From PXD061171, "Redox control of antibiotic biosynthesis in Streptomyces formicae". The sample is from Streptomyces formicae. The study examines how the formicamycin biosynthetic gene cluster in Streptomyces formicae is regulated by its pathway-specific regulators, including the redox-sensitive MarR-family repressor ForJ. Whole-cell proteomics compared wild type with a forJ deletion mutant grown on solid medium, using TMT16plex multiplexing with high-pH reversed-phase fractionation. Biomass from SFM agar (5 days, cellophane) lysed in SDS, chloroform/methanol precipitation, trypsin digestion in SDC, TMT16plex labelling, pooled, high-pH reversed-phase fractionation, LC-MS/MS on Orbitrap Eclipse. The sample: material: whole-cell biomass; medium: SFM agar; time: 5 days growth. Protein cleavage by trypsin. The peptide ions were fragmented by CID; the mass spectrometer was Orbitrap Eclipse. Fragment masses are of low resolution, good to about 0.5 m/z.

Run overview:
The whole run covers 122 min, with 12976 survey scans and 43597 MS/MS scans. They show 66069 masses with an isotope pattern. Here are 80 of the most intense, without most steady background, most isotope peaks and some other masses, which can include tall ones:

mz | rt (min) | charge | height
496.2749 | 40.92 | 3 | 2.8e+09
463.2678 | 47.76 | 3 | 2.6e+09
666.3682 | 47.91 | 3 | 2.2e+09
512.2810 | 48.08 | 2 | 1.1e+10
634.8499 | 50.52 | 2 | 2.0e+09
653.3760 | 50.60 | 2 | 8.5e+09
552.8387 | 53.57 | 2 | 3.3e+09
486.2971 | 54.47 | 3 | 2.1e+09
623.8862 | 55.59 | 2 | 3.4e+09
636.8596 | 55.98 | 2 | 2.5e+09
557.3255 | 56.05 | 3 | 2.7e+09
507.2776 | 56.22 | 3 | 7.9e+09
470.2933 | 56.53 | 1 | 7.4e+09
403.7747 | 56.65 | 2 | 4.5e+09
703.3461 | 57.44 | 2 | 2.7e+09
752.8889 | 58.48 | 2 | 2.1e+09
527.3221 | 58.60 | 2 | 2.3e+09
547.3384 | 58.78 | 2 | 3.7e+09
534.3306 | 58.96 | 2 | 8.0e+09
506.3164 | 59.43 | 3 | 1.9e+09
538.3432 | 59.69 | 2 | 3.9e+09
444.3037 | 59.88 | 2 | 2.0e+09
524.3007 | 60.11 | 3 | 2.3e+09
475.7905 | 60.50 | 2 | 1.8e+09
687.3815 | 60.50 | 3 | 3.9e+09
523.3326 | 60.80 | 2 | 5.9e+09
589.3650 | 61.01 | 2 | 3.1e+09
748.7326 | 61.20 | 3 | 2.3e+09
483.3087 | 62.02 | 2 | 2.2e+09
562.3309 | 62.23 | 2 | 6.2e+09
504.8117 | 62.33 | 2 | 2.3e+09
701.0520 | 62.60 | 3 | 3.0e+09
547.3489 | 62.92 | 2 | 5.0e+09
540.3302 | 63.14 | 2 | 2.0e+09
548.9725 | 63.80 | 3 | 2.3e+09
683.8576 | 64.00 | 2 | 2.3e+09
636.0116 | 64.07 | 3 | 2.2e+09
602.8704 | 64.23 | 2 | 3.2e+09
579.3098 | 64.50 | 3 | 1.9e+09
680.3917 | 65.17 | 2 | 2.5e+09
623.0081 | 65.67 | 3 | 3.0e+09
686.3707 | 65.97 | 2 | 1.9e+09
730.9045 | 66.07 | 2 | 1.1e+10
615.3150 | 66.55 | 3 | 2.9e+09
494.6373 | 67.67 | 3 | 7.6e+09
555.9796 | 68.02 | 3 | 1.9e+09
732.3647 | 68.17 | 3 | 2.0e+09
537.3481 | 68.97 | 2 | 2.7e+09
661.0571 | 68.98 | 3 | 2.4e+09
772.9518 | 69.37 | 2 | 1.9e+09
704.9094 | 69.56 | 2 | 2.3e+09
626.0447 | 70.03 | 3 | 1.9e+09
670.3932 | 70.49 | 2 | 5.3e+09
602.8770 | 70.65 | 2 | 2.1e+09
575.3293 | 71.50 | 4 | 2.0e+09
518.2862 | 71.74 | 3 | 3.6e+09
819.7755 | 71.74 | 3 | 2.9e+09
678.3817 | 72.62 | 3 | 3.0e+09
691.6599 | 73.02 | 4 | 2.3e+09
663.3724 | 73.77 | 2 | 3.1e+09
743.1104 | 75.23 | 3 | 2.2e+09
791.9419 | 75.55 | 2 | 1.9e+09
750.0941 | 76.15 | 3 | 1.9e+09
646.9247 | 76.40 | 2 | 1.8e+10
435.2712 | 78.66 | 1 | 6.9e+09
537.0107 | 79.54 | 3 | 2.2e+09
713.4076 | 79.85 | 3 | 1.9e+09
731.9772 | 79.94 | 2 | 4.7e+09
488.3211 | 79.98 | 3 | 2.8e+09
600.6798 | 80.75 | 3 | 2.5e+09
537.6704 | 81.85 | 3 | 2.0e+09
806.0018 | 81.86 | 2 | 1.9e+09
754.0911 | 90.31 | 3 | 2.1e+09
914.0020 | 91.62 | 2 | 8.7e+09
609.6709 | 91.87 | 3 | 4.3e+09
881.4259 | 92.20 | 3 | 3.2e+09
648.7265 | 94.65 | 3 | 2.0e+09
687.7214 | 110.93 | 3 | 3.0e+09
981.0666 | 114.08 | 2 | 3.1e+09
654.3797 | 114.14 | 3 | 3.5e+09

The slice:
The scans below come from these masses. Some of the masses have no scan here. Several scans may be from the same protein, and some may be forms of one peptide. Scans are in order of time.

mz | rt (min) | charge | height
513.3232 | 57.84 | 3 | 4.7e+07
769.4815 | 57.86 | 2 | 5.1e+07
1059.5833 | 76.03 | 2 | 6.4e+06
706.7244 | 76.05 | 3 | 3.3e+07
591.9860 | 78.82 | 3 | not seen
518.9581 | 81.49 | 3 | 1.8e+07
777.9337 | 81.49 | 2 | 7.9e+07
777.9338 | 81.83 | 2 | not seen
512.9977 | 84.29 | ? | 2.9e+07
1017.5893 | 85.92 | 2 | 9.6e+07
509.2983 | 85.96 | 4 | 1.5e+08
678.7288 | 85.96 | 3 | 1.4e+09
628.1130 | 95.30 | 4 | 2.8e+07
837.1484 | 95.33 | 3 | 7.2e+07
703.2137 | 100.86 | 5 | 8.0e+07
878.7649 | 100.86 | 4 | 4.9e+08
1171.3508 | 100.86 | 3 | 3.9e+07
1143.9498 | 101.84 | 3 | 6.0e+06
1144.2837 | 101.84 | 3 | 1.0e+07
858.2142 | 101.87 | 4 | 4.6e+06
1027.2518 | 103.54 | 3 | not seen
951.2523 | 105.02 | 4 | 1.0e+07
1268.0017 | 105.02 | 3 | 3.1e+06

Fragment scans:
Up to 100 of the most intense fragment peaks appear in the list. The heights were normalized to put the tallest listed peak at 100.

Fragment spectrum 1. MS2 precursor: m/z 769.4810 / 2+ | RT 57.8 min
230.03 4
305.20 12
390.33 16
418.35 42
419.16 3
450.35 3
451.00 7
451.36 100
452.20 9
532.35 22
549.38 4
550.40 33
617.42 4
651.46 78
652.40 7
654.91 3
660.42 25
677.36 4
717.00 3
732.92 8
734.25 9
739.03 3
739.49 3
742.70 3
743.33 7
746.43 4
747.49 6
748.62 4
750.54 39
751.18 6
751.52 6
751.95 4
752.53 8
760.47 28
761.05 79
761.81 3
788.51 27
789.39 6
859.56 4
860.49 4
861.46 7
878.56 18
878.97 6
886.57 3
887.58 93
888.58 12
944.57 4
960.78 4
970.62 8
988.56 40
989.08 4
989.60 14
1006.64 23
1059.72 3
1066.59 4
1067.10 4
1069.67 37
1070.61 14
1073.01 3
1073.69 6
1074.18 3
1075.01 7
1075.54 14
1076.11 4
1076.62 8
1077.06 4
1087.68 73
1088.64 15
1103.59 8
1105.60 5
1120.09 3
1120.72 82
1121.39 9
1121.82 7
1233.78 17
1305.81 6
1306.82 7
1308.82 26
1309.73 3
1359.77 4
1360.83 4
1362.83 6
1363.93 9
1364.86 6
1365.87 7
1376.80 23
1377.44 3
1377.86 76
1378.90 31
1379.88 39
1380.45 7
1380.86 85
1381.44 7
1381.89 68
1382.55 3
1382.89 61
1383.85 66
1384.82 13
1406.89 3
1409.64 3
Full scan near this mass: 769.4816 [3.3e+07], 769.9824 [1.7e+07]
Candidate: [TMTpro]-INQQVTVK[TMTpro]
Reliability: 0.99
Source protein: Trigger factor (tig, A0A291Q7S0)
Interpreted peaks: a1 390.33, b1 418.35, b1+i 419.16, y1 451.36, y1+i 452.20, b2 532.35, y2 550.40, y3 651.46, y3+i 652.40, b3 660.42, y4 750.54, b4 788.51, b4+i 789.39, a5 859.56, y5-H2O 860.49, y5 878.56, b5 887.58, b5+i 888.58, b6-H2O 970.62, b6 988.56, y6 1006.64, a7 1059.72, b7-H2O 1069.67, b7 1087.68, b7+i 1088.64, y7-NH3 1103.59, y7 1120.72

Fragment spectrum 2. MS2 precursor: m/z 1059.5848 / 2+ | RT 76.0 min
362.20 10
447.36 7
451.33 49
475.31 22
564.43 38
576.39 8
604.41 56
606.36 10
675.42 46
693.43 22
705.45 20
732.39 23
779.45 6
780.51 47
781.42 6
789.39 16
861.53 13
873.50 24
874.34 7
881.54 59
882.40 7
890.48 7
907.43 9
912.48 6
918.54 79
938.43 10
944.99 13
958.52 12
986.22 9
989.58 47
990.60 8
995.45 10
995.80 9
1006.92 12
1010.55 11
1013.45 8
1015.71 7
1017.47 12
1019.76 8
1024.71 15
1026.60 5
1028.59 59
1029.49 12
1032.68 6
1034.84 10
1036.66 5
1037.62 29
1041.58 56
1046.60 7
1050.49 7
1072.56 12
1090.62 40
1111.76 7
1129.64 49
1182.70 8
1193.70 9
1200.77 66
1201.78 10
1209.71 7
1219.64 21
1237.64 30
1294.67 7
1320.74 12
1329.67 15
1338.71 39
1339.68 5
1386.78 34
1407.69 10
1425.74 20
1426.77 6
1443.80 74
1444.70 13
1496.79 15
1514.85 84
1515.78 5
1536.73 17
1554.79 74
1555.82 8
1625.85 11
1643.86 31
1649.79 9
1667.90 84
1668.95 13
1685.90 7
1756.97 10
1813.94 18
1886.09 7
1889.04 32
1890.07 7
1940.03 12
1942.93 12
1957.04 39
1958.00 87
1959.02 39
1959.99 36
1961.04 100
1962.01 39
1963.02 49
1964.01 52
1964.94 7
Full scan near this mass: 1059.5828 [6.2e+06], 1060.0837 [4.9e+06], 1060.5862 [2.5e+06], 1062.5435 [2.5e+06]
Candidate: [TMTpro]-GLEAGGEATFTSELK[TMTpro]
Reliability: 0.99
Source protein: Trigger factor (tig, A0A291Q7S0)
Interpreted peaks: b1 362.20, a2 447.36, y1 451.33, b2 475.31, y2 564.43, a3 576.39, b3 604.41, b4 675.42, y3 693.43, b5 732.39, y4 780.51, y4+i 781.42, b6 789.39, y5 881.54, y5+i 882.40, a7 890.48, b7 918.54, b8 989.58, b8+i 990.60, y6-H2O 1010.55, y6 1028.59, y6+i 1029.49, p-H2O^2 1050.49, b9-H2O 1072.56, b9 1090.62, y7-H2O 1111.76, y7 1129.64, y8-H2O 1182.70, y8 1200.77, y8+i 1201.78, a10 1209.71, b10-H2O 1219.64, b10 1237.64, b11-H2O 1320.74, y9 1329.67, b11 1338.71, b11+i 1339.68, y10 1386.78, b12-H2O 1407.69, b12 1425.74, y11 1443.80, y11+i 1444.70, y12-H2O 1496.79, y12 1514.85, y12+i 1515.78, b13-H2O 1536.73, b13 1554.79, b13+i 1555.82, y13-H2O 1625.85, y13 1643.86, b14-H2O 1649.79, b14 1667.90, b14+i 1668.95, y14 1756.97

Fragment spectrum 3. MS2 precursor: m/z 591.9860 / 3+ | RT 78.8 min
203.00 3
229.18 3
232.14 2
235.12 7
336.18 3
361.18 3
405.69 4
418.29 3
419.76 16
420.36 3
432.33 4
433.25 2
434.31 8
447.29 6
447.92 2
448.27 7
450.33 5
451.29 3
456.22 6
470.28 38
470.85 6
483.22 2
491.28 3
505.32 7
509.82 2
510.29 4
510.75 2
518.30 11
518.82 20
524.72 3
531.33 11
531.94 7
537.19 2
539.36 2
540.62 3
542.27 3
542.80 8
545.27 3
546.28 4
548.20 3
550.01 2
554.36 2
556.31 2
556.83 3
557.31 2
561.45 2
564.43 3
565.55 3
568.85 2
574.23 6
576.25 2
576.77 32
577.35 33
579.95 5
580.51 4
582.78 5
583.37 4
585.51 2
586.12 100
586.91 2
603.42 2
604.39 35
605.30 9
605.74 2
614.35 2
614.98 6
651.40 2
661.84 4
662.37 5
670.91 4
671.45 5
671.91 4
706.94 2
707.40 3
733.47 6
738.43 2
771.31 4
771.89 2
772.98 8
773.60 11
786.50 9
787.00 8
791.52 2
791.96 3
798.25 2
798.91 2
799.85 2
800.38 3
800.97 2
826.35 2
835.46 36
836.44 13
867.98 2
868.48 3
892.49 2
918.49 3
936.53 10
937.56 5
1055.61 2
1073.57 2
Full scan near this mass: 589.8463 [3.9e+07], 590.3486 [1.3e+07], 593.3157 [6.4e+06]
Candidate: [TMTpro]-EAVPHTPVWFMR
Reliability: 0.99
Source protein: Uroporphyrinogen decarboxylase (hemE, A0A291QHD5)
Interpreted peaks: b5^2 419.76, b1 434.31, b6^2 470.28, b2 505.32, b7^2 518.82, y9-H2O^2 576.77, b3 604.39, b3+i 605.30, y11^2 670.91, y5 738.43, y6 835.46, y6+i 836.44, y7 936.53, y7+i 937.56, y8 1073.57

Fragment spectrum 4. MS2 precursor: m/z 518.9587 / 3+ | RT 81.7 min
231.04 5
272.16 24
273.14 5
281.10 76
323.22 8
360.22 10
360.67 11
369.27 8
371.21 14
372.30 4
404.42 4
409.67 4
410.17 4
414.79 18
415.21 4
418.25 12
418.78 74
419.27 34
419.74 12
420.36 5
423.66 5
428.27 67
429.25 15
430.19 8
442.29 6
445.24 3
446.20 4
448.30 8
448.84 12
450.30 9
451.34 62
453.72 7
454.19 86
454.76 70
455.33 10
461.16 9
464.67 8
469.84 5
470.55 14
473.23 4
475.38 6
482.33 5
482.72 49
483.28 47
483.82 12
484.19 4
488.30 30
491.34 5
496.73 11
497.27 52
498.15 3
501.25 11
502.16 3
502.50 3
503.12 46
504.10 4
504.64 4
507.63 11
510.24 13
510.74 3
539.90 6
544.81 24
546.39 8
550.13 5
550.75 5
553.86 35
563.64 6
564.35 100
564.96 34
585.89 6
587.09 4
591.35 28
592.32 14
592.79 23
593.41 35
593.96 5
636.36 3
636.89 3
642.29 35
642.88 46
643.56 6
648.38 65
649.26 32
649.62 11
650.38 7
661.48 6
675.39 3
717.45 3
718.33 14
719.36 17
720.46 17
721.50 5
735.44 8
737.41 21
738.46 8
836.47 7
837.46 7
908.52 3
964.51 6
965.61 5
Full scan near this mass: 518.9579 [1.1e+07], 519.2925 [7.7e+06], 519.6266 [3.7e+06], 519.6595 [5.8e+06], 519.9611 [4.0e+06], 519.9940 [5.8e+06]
Candidate: [TMTpro]-VFDAVAGYGVPR
Reliability: 0.90
Source protein: Uroporphyrinogen decarboxylase (hemE, A0A291QHD5)
Interpreted peaks: y2 272.16, y7^2 360.67, y3 371.21, y3+i 372.30, b1 404.42, y4 428.27, y4+i 429.25, b6^2 454.19, b7^2 482.72, y10^2 503.12, b8^2 564.35, y5 591.35, y5+i 592.32, b9^2 592.79, b10^2 642.29, y6 648.38, y6+i 649.26, y7 719.36, b4 737.41, b4+i 738.46, b5 836.47, b7 964.51

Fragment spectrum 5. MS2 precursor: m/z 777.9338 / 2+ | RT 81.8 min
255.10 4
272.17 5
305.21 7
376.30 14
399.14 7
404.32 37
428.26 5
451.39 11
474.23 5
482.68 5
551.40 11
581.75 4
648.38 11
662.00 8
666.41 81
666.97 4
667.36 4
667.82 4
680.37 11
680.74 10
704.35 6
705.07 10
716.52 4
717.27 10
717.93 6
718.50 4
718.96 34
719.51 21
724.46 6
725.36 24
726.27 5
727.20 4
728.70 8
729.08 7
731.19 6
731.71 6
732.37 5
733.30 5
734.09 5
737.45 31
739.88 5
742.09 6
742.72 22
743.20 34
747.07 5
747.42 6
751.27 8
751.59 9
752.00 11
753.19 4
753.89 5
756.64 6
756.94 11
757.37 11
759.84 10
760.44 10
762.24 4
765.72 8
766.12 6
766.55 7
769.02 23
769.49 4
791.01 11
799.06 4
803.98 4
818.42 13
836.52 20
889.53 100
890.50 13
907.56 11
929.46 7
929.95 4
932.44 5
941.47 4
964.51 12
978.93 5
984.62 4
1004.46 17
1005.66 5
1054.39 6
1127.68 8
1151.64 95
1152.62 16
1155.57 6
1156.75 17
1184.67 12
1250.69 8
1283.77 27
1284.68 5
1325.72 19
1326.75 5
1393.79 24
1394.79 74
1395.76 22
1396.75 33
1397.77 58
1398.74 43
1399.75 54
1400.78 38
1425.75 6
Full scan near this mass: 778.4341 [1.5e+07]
The same neutral mass as scan 4, in a different charge state and at about the same time. The peaks in common include that scan's b1, b4, b5, b7, y2 and y4.
Candidate: [TMTpro]-VFDAVAGYGVPR
Reliability: 0.99
Source protein: Uroporphyrinogen decarboxylase (hemE, A0A291QHD5)
Interpreted peaks: y2-NH3 255.10, y2 272.17, a1 376.30, b1 404.32, y4 428.26, b2 551.40, y6 or b3-H2O 648.38, b3 666.41, y7 or b4-H2O 719.51, b4 737.45, p-H2O^2 769.02, y8 or b5-H2O 818.42, b5 836.52, y9 889.53, y9+i 890.50, b6 907.56, b7 964.51, y10 1004.46, y10+i 1005.66, b8 1127.68, y11 1151.64, y11+i 1152.62, b9 1184.67, b10 1283.77, b10+i 1284.68

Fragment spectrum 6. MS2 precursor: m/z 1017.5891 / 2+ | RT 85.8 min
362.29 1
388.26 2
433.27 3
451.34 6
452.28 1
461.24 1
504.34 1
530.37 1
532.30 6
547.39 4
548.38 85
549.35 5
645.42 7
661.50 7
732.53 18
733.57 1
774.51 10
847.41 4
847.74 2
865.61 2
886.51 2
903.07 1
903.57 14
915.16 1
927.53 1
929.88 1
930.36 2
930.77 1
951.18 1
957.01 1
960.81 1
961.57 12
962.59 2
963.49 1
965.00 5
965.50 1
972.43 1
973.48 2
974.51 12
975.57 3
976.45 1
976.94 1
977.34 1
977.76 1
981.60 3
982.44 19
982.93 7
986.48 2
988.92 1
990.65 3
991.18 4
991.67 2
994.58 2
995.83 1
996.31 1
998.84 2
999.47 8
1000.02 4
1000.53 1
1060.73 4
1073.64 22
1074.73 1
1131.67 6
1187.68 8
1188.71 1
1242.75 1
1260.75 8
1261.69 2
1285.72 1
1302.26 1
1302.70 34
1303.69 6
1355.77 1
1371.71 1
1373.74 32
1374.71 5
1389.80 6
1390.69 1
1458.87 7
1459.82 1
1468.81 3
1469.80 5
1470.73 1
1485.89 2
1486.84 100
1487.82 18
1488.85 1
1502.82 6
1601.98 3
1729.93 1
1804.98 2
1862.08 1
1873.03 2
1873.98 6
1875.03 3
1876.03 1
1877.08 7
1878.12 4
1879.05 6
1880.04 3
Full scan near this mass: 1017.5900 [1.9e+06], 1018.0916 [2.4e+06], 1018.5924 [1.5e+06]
Candidate: [TMTpro]-GAVLEEAVNDALPK[TMTpro]
Reliability: 0.99
Source protein: Trigger factor (tig, A0A291Q7S0)
Interpreted peaks: b2 433.27, y1 451.34, y1+i 452.28, b3 532.30, y2 548.38, y2+i 549.35, b4 645.42, y3 661.50, y4 732.53, y4+i 733.57, b5 774.51, y5 847.41, b6 903.57, y6 961.57, y6+i 962.59, b7 974.51, b7+i 975.57, y7 1060.73, b8 1073.64, b8+i 1074.73, y8 1131.67, b9 1187.68, b9+i 1188.71, y9 1260.75, y9+i 1261.69, b10 1302.70, b10+i 1303.69, b11 1373.74, b11+i 1374.71, y10 1389.80, y10+i 1390.69, a12 1458.87, b12-H2O 1468.81, b12-NH3 1469.80, b12-NH3+i 1470.73, y11-NH3 1485.89, b12 1486.84, b12+i 1487.82, y11 1502.82, y12 1601.98

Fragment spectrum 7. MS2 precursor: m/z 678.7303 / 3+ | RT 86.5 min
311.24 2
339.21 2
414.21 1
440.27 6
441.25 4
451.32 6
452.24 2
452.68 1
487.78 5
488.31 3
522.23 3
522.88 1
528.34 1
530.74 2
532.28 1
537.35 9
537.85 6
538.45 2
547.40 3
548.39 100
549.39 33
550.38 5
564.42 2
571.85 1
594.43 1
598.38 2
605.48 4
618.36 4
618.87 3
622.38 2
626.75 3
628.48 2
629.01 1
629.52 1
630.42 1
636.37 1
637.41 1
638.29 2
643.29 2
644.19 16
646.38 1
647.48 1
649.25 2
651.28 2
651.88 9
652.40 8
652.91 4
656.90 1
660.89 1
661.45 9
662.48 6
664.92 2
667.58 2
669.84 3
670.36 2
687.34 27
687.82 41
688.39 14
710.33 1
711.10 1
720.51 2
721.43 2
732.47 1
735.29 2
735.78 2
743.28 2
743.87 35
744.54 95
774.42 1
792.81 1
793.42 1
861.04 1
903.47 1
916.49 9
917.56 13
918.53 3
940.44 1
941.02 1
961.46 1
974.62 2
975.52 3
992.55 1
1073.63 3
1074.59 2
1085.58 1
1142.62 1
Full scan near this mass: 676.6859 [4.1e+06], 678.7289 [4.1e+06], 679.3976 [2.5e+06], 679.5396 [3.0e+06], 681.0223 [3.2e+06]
Same neutral mass as scan 6, at another charge. Recurring here: scan 6's b7, b8, y1, y2 and y3.
Candidate: [TMTpro]-GAVLEEAVNDALPK[TMTpro]
Reliability: 0.99
Source protein: Trigger factor (tig, A0A291Q7S0)
Interpreted peaks: y1 451.32, y1+i 452.24, b7^2 487.78, b8^2 537.35, y2 548.39, y2+i 549.39, b10^2 651.88, y3 661.45, b11^2 687.82, b12^2 743.87, b7 974.62, b8 1073.63

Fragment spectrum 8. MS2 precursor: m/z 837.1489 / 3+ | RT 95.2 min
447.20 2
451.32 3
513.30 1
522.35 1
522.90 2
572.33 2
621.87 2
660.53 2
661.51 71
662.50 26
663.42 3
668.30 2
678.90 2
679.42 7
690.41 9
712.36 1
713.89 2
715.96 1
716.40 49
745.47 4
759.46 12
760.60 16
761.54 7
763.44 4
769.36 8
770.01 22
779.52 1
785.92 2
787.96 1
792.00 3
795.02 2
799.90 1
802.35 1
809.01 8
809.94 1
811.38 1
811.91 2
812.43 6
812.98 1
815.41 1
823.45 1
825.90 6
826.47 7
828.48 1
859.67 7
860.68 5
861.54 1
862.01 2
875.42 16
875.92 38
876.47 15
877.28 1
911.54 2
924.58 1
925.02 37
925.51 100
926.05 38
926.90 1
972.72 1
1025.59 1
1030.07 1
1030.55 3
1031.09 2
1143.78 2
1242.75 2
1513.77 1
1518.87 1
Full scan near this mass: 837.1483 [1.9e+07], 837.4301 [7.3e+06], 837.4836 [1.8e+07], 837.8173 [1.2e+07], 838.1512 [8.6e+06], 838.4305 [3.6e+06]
Candidate: [TMTpro]-HNVDAAIYFSDIVVPLK[TMTpro]
Reliability: 0.99
Source protein: Uroporphyrinogen decarboxylase (hemE, A0A291QHD5)
Interpreted peaks: y1 451.32, y3 661.51, y3+i 662.50, y4 760.60, y4+i 761.54, b11^2 769.36, y5 859.67, y5+i 860.68, b13^2 875.92, b14^2 925.02

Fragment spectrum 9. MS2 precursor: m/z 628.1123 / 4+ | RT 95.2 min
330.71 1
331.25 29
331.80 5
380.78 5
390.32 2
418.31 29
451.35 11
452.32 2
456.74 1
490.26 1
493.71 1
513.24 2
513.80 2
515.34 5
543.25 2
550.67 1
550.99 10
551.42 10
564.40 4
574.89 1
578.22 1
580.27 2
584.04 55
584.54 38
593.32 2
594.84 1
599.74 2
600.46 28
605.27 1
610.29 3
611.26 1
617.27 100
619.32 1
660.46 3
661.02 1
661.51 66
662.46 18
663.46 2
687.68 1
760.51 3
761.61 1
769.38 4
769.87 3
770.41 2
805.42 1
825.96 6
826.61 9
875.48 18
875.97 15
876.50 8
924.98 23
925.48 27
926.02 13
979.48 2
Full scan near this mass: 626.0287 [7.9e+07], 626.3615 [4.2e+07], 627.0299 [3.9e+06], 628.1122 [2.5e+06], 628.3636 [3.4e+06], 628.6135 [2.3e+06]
The same neutral mass as scan 8, in a different charge state and at about the same time. Shared peaks include scan 8's b11^2, b13^2, b14^2, y1, y3 and y4.
Candidate: [TMTpro]-HNVDAAIYFSDIVVPLK[TMTpro]
Reliability: 0.99
Source protein: Uroporphyrinogen decarboxylase (hemE, A0A291QHD5)
Interpreted peaks: y3^2 331.25, y4^2 380.78, y1 451.35, y1+i 452.32, b7^2 513.24, y2 564.40, y3 661.51, y3+i 662.46, y4 760.51, y4+i 761.61, b11^2 769.38, b13^2 875.48, b14^2 925.48

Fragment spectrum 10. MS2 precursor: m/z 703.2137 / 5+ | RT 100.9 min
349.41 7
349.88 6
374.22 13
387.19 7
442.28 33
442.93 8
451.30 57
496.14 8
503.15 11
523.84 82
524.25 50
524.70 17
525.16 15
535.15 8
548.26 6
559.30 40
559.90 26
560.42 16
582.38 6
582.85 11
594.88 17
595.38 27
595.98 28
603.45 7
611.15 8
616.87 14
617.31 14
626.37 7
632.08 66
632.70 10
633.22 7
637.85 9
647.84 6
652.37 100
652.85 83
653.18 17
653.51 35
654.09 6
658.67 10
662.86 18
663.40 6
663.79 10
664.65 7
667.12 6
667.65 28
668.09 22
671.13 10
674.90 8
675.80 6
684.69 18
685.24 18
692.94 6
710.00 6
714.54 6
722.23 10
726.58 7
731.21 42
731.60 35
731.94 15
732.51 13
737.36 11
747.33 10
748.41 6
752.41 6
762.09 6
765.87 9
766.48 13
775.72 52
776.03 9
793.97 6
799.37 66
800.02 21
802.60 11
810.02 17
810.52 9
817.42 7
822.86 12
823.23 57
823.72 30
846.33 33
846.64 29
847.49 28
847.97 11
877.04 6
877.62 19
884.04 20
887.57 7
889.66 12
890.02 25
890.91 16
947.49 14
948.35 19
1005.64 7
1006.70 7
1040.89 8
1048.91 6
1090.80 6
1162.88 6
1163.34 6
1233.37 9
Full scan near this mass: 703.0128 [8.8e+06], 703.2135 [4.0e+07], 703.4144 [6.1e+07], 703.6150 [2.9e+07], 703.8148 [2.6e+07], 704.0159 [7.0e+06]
Candidate: [TMTpro]-LTVEVPFEELK[TMTpro]DSLDAAYK[TMTpro]K[TMTpro]
Reliability: 0.99
Source protein: Trigger factor (tig, A0A291Q7S0)
Interpreted peaks: y2^2 442.28, y1 451.30, y3^2 523.84, y4^2 559.30, y5^2 594.88, y6^2 652.37, y10^3 684.69, b10^2 731.21, b4 747.33, b4+i 748.41, y8^2 752.41, y9^2 810.02, b5 846.33, y15^3 889.66, b11^2 947.49, b7 1090.80, b15^2 1162.88

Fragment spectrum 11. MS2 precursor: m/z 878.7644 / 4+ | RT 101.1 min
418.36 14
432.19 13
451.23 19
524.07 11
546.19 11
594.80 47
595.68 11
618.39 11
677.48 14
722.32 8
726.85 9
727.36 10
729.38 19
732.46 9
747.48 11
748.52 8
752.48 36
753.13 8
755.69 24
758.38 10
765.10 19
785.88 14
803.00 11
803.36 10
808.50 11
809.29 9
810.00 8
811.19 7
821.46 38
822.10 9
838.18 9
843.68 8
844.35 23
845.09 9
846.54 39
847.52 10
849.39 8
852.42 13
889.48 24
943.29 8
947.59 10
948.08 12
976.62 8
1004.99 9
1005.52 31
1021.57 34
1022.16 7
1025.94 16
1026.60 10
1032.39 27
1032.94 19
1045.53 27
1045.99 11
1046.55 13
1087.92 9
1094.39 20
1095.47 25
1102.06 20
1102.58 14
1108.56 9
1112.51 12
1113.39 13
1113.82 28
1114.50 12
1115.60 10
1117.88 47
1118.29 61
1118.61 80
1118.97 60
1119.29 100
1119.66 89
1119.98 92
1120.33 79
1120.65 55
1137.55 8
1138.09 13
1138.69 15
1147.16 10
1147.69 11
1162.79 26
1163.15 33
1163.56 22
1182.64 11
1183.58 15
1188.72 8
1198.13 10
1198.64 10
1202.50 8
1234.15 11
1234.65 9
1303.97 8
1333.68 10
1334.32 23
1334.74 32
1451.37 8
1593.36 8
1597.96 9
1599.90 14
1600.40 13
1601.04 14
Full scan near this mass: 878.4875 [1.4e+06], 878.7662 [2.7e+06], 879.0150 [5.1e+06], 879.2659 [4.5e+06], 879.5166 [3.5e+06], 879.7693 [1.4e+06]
Same neutral mass as scan 10, at another charge and at about the same time. Recurring here: that scan's b5, b11^2, b15^2, y1, y3^2, y5^2, y8^2 and y9^2.
Candidate: [TMTpro]-LTVEVPFEELK[TMTpro]DSLDAAYK[TMTpro]K[TMTpro]
Reliability: 0.99
Source protein: Trigger factor (tig, A0A291Q7S0)
Interpreted peaks: b1 418.36, y1 451.23, y3^2 524.07, y5^2 594.80, b3 618.39, y11^3 or b10-H2O^2 722.32, b4-H2O 729.38, b4 747.48, y8^2 752.48, y9^2 810.00, b5 846.54, b5+i 847.52, b11^2 947.59, b12^2 1005.52, b19^3 1021.57, y4 1117.88, y12^2 1147.16, b15^2 1162.79, y5 1188.72, b16^2 1198.13, y6 1303.97, y15^2 1333.68

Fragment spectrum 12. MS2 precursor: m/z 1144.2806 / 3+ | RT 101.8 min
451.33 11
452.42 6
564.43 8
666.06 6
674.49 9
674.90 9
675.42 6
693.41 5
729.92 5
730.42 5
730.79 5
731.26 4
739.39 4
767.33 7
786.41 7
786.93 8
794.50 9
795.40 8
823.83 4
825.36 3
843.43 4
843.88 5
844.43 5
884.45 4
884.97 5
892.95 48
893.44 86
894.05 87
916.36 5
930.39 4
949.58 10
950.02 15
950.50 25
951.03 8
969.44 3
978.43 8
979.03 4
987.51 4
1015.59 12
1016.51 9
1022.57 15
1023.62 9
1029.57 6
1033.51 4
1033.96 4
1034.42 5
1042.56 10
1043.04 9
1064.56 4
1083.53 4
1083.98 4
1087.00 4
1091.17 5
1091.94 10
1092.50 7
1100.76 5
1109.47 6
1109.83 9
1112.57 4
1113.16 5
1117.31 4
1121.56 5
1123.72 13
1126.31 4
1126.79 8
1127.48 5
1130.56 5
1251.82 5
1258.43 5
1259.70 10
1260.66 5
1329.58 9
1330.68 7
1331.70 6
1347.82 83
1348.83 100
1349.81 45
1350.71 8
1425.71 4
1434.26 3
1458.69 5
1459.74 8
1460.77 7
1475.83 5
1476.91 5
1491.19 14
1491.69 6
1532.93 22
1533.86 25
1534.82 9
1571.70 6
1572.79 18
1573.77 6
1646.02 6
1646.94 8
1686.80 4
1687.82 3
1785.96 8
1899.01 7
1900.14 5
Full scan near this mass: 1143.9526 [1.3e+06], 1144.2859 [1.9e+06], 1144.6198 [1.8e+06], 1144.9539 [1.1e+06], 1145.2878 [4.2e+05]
Candidate: [TMTpro]-FYTEAVN[Deamidated]EAELNVLGQPEVDITELK[TMTpro]
Reliability: 0.95
Source protein: Trigger factor (tig, A0A291Q7S0)
Interpreted peaks: y1 451.33, y2 564.43, y9^2 674.49, y3 693.41, b11^2 786.93, y4 794.50, b13-H2O^2 884.45, b13^2 893.44, b14^2 950.02, b6 1015.59, b6+i 1016.51, y6 1022.57, y6+i 1023.62, b16^2 1042.56, b17^2 1091.17, b7-H2O 1112.57, b7 1130.56, y20^2 1258.43, b8 1259.70, b8+i 1260.66, y9 1347.82, b23^2 1434.26, b10 1459.74, b10+i 1460.77, y10 1475.83, y10+i 1476.91, b24^2 1491.19, y11 1532.93, y11+i 1533.86, b11 1572.79, b11+i 1573.77, y12 1646.02, b12 1686.80, b12+i 1687.82, b13 1785.96, b14 1899.01, b14+i 1900.14

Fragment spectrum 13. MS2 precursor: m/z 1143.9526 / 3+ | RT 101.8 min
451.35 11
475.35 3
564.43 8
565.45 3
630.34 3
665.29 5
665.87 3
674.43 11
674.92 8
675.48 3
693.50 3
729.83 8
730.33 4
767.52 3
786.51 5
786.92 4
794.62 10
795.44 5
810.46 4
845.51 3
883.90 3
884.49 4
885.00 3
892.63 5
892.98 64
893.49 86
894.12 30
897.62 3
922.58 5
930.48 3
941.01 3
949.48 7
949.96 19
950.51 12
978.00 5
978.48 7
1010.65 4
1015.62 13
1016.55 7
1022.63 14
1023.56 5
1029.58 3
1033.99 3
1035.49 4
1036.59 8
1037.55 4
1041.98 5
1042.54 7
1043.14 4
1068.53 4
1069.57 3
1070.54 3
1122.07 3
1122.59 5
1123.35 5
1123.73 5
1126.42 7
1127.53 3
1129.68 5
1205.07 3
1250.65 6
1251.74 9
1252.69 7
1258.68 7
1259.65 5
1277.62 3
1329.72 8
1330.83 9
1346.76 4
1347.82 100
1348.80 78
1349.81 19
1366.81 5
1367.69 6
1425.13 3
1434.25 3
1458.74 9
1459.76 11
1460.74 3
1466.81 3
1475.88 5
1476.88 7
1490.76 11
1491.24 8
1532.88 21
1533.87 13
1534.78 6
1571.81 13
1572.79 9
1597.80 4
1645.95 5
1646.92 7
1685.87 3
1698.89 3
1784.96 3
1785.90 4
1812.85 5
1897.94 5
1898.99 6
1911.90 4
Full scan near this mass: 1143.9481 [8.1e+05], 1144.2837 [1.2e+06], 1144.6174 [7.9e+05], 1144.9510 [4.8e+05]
Relative to scan 12, the neutral mass is about 0.98 Da lighter. Recurring here: that scan's y3, y4, y6, y9, y9^2, y10, y11 and y12.
Candidate: [TMTpro]-FYTEAVNEAELNVLGQPEVDITELK[TMTpro]
Reliability: 0.99
Source protein: Trigger factor (tig, A0A291Q7S0)
Interpreted peaks: y1 451.35, y2 564.43, y2+i 565.45, y9^2 674.43, y3 693.50, y4 794.62, y4+i 795.44, b4 845.51, b13^2 892.98, b14^2 949.96, b6 1015.62, b6+i 1016.55, y6 1022.63, y6+i 1023.56, b7 1129.68, y8 1250.65, b8 1258.68, b8+i 1259.65, b9 1329.72, y9-NH3 1330.83, y9 1347.82, y9+i 1348.80, b10 1458.74, y10 1475.88, b24^2 1490.76, y11 1532.88, y11+i 1533.87, b11 1571.81, b11+i 1572.79, y12 1645.95, b12 1685.87, b13 1784.96, b13+i 1785.90, b14 1897.94, b14+i 1898.99

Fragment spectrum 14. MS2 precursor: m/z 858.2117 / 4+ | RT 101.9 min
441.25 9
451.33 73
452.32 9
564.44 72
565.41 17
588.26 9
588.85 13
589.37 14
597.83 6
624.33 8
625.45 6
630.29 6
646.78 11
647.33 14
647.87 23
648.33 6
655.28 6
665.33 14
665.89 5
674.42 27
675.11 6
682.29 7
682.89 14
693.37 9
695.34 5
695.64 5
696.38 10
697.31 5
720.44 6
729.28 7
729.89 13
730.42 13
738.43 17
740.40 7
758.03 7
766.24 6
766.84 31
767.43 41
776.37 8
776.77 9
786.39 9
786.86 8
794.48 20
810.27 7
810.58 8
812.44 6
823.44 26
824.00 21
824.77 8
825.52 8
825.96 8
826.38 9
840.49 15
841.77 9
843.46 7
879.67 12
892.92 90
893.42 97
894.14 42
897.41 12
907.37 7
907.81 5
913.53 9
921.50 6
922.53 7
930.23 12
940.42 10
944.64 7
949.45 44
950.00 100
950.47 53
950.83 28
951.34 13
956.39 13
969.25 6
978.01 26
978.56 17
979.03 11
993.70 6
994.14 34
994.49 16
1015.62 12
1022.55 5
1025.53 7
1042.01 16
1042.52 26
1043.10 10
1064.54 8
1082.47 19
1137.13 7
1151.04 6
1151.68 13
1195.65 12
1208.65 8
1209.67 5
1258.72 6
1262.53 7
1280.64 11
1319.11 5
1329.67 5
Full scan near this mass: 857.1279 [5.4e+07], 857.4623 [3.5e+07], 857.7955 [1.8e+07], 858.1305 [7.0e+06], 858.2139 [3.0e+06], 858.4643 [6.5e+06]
Same neutral mass as scan 13, in a different charge state and at about the same time. The peaks in common include that scan's b8, b13^2, y1, y2, y3, y4, y6 and y9^2.
Candidate: [TMTpro]-FYTEAVNEAELNVLGQPEVDITELK[TMTpro]
Reliability: 0.99
Source protein: Trigger factor (tig, A0A291Q7S0)
Interpreted peaks: y1 451.33, y2 564.44, y2+i 565.41, y9^2 674.42, y3 693.37, y10^2 738.43, y11^2 767.43, y4 794.48, y12^2 823.44, b12^2 843.46, b13^2 893.42, y14^2 930.23, b14^2 949.45, b6 1015.62, y6 1022.55, b16^2 or y16-H2O^2 1042.01, y18^2 1151.04, b19-H2O^2 1195.65, b8 1258.72

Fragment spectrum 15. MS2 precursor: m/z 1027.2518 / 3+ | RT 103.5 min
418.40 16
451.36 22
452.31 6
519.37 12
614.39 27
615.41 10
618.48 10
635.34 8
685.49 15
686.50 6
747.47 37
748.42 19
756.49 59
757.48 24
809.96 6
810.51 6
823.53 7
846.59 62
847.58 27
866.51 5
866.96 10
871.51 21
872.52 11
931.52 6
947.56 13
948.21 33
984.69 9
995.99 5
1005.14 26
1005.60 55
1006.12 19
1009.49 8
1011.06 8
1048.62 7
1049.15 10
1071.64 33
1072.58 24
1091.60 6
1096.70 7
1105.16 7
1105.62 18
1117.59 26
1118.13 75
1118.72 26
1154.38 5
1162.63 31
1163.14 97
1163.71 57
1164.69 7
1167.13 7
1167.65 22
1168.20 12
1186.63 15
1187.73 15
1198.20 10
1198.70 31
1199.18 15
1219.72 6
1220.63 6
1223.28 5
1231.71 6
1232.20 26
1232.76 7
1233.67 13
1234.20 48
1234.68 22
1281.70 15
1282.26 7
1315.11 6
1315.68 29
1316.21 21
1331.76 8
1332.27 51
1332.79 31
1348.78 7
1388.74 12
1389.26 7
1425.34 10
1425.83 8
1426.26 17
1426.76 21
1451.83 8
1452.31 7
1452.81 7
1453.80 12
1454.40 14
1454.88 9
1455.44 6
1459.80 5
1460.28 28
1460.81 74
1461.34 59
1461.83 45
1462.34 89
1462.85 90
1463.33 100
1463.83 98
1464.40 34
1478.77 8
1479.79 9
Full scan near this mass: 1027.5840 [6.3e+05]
Against scan 11, this peptide measures about 432.29 Da lighter. Shared peaks include scan 11's b3, b4, b5, b11^2, b12^2, b15^2, b16^2 and y1. Moved by the same mass, divided by the ion's charge: that scan's y4 to 685.49 (y3 here), y5 to 756.49 (y4 here), y6 to 871.51 (y5 here), y15^2 to 1117.59 (y14^2 here).
Candidate: [TMTpro]-LTVEVPFEELK[TMTpro]DSLDAAYK[TMTpro]
Reliability: 0.99
Source protein: Trigger factor (tig, A0A291Q7S0)
Interpreted peaks: b1 418.40, y1 451.36, y1+i 452.31, b2 519.37, y2 614.39, y2+i 615.41, b3 618.48, y3 685.49, y3+i 686.50, b4 747.47, b4+i 748.42, y4 756.49, y4+i 757.48, y9^2 809.96, b5 846.59, b5+i 847.58, y10^2 866.51, y5 871.51, y5+i 872.52, y11^2 931.52, b11^2 947.56, y6 984.69, b12^2 1005.14, b13^2 1048.62, y7 1071.64, y7+i 1072.58, b14^2 1105.62, y14^2 1117.59, b15^2 1163.14, y15^2 1167.65, y8 1186.63, b16^2 1198.20, b8 1219.72, y16^2 1231.71, b17^2 1233.67, y17^2 1281.70, y18^2 1331.76, b9 1348.78

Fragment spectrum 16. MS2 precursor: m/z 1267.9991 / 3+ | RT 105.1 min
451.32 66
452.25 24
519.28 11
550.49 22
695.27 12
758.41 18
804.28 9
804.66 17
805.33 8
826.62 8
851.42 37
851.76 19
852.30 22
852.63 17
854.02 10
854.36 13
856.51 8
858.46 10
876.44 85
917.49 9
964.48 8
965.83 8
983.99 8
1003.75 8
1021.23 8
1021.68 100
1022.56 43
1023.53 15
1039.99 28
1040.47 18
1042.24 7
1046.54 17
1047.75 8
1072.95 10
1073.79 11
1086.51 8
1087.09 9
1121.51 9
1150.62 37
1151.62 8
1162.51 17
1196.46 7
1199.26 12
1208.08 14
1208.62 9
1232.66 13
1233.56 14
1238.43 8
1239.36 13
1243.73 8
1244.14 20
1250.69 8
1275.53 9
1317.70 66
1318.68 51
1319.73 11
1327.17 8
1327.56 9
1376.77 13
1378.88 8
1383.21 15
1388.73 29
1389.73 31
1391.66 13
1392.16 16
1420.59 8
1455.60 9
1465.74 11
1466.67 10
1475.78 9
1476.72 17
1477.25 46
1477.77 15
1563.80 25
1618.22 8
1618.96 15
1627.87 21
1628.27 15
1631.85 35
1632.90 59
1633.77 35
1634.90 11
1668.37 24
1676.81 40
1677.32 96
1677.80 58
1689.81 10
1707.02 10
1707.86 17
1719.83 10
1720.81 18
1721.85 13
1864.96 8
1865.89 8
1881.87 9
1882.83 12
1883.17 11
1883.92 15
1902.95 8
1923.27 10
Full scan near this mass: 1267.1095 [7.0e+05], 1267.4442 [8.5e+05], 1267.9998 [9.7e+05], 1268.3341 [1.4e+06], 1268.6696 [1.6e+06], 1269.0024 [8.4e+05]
Candidate: [TMTpro]-VDGEVLEDGVASGVSYTIGSGELLEGIDDAVK[TMTpro]
Reliability: 0.99
Source protein: Trigger factor (tig, A0A291Q7S0)
Interpreted peaks: y1 451.32, y1+i 452.25, b2 519.28, y2 550.49, y5 851.42, y14^2 854.02, b6 917.49, y6 964.48, y7 1021.68, y7+i 1022.56, b7 1046.54, y8 1150.62, y8+i 1151.62, b10 1317.70, b10+i 1318.68, b24^2 1327.17, y10 1376.77, y25^2 1378.88, b11 1388.73, b11+i 1389.73, b25^2 1391.66, b12 1475.78, b27^2 1476.72, b14 1631.85, y13-NH3 1632.90, y13-NH3+i 1633.77, b31^2 1676.81, y14 1707.02, b16 1881.87, b16+i 1882.83, y16-H2O 1902.95

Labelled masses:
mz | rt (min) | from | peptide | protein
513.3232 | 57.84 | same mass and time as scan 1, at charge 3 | [TMTpro]-INQQVTVK[TMTpro] | tig
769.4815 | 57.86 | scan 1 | [TMTpro]-INQQVTVK[TMTpro] | tig
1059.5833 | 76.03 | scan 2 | [TMTpro]-GLEAGGEATFTSELK[TMTpro] | tig
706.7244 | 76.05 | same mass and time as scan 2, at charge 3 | [TMTpro]-GLEAGGEATFTSELK[TMTpro] | tig
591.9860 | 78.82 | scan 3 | [TMTpro]-EAVPHTPVWFMR | hemE
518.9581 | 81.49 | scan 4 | [TMTpro]-VFDAVAGYGVPR | hemE
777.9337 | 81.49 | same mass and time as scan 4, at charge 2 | [TMTpro]-VFDAVAGYGVPR | hemE
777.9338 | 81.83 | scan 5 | [TMTpro]-VFDAVAGYGVPR | hemE
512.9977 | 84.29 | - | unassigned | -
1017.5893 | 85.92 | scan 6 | [TMTpro]-GAVLEEAVNDALPK[TMTpro] | tig
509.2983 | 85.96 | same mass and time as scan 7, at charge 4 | [TMTpro]-GAVLEEAVNDALPK[TMTpro] | tig
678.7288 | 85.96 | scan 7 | [TMTpro]-GAVLEEAVNDALPK[TMTpro] | tig
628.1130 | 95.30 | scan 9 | [TMTpro]-HNVDAAIYFSDIVVPLK[TMTpro] | hemE
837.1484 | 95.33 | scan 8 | [TMTpro]-HNVDAAIYFSDIVVPLK[TMTpro] | hemE
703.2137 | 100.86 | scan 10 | [TMTpro]-LTVEVPFEELK[TMTpro]DSLDAAYK[TMTpro]K[TMTpro] | tig
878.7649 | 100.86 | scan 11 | [TMTpro]-LTVEVPFEELK[TMTpro]DSLDAAYK[TMTpro]K[TMTpro] | tig
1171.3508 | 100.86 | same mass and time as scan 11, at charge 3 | [TMTpro]-LTVEVPFEELK[TMTpro]DSLDAAYK[TMTpro]K[TMTpro] | tig
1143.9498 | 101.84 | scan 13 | [TMTpro]-FYTEAVNEAELNVLGQPEVDITELK[TMTpro] | tig
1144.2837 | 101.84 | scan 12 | [TMTpro]-FYTEAVN[Deamidated]EAELNVLGQPEVDITELK[TMTpro] | tig
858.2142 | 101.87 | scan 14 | [TMTpro]-FYTEAVNEAELNVLGQPEVDITELK[TMTpro] | tig
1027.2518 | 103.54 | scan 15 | [TMTpro]-LTVEVPFEELK[TMTpro]DSLDAAYK[TMTpro] | tig
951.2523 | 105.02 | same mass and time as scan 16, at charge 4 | [TMTpro]-VDGEVLEDGVASGVSYTIGSGELLEGIDDAVK[TMTpro] | tig
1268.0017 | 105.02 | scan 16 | [TMTpro]-VDGEVLEDGVASGVSYTIGSGELLEGIDDAVK[TMTpro] | tig

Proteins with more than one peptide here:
- Scans 1, 2, 6, 7, 10, 11, 12, 13, 14, 15 and 16: 7 peptides of Trigger factor (tig, A0A291Q7S0). These scans cover residues 15-42, 61-99 and 173-219 of its 462 residues.
- Scans 3, 4, 5, 8 and 9: 3 peptides of Uroporphyrinogen decarboxylase (hemE, A0A291QHD5). These scans cover residues 29-40, 79-95 and 240-251 of its 357 residues.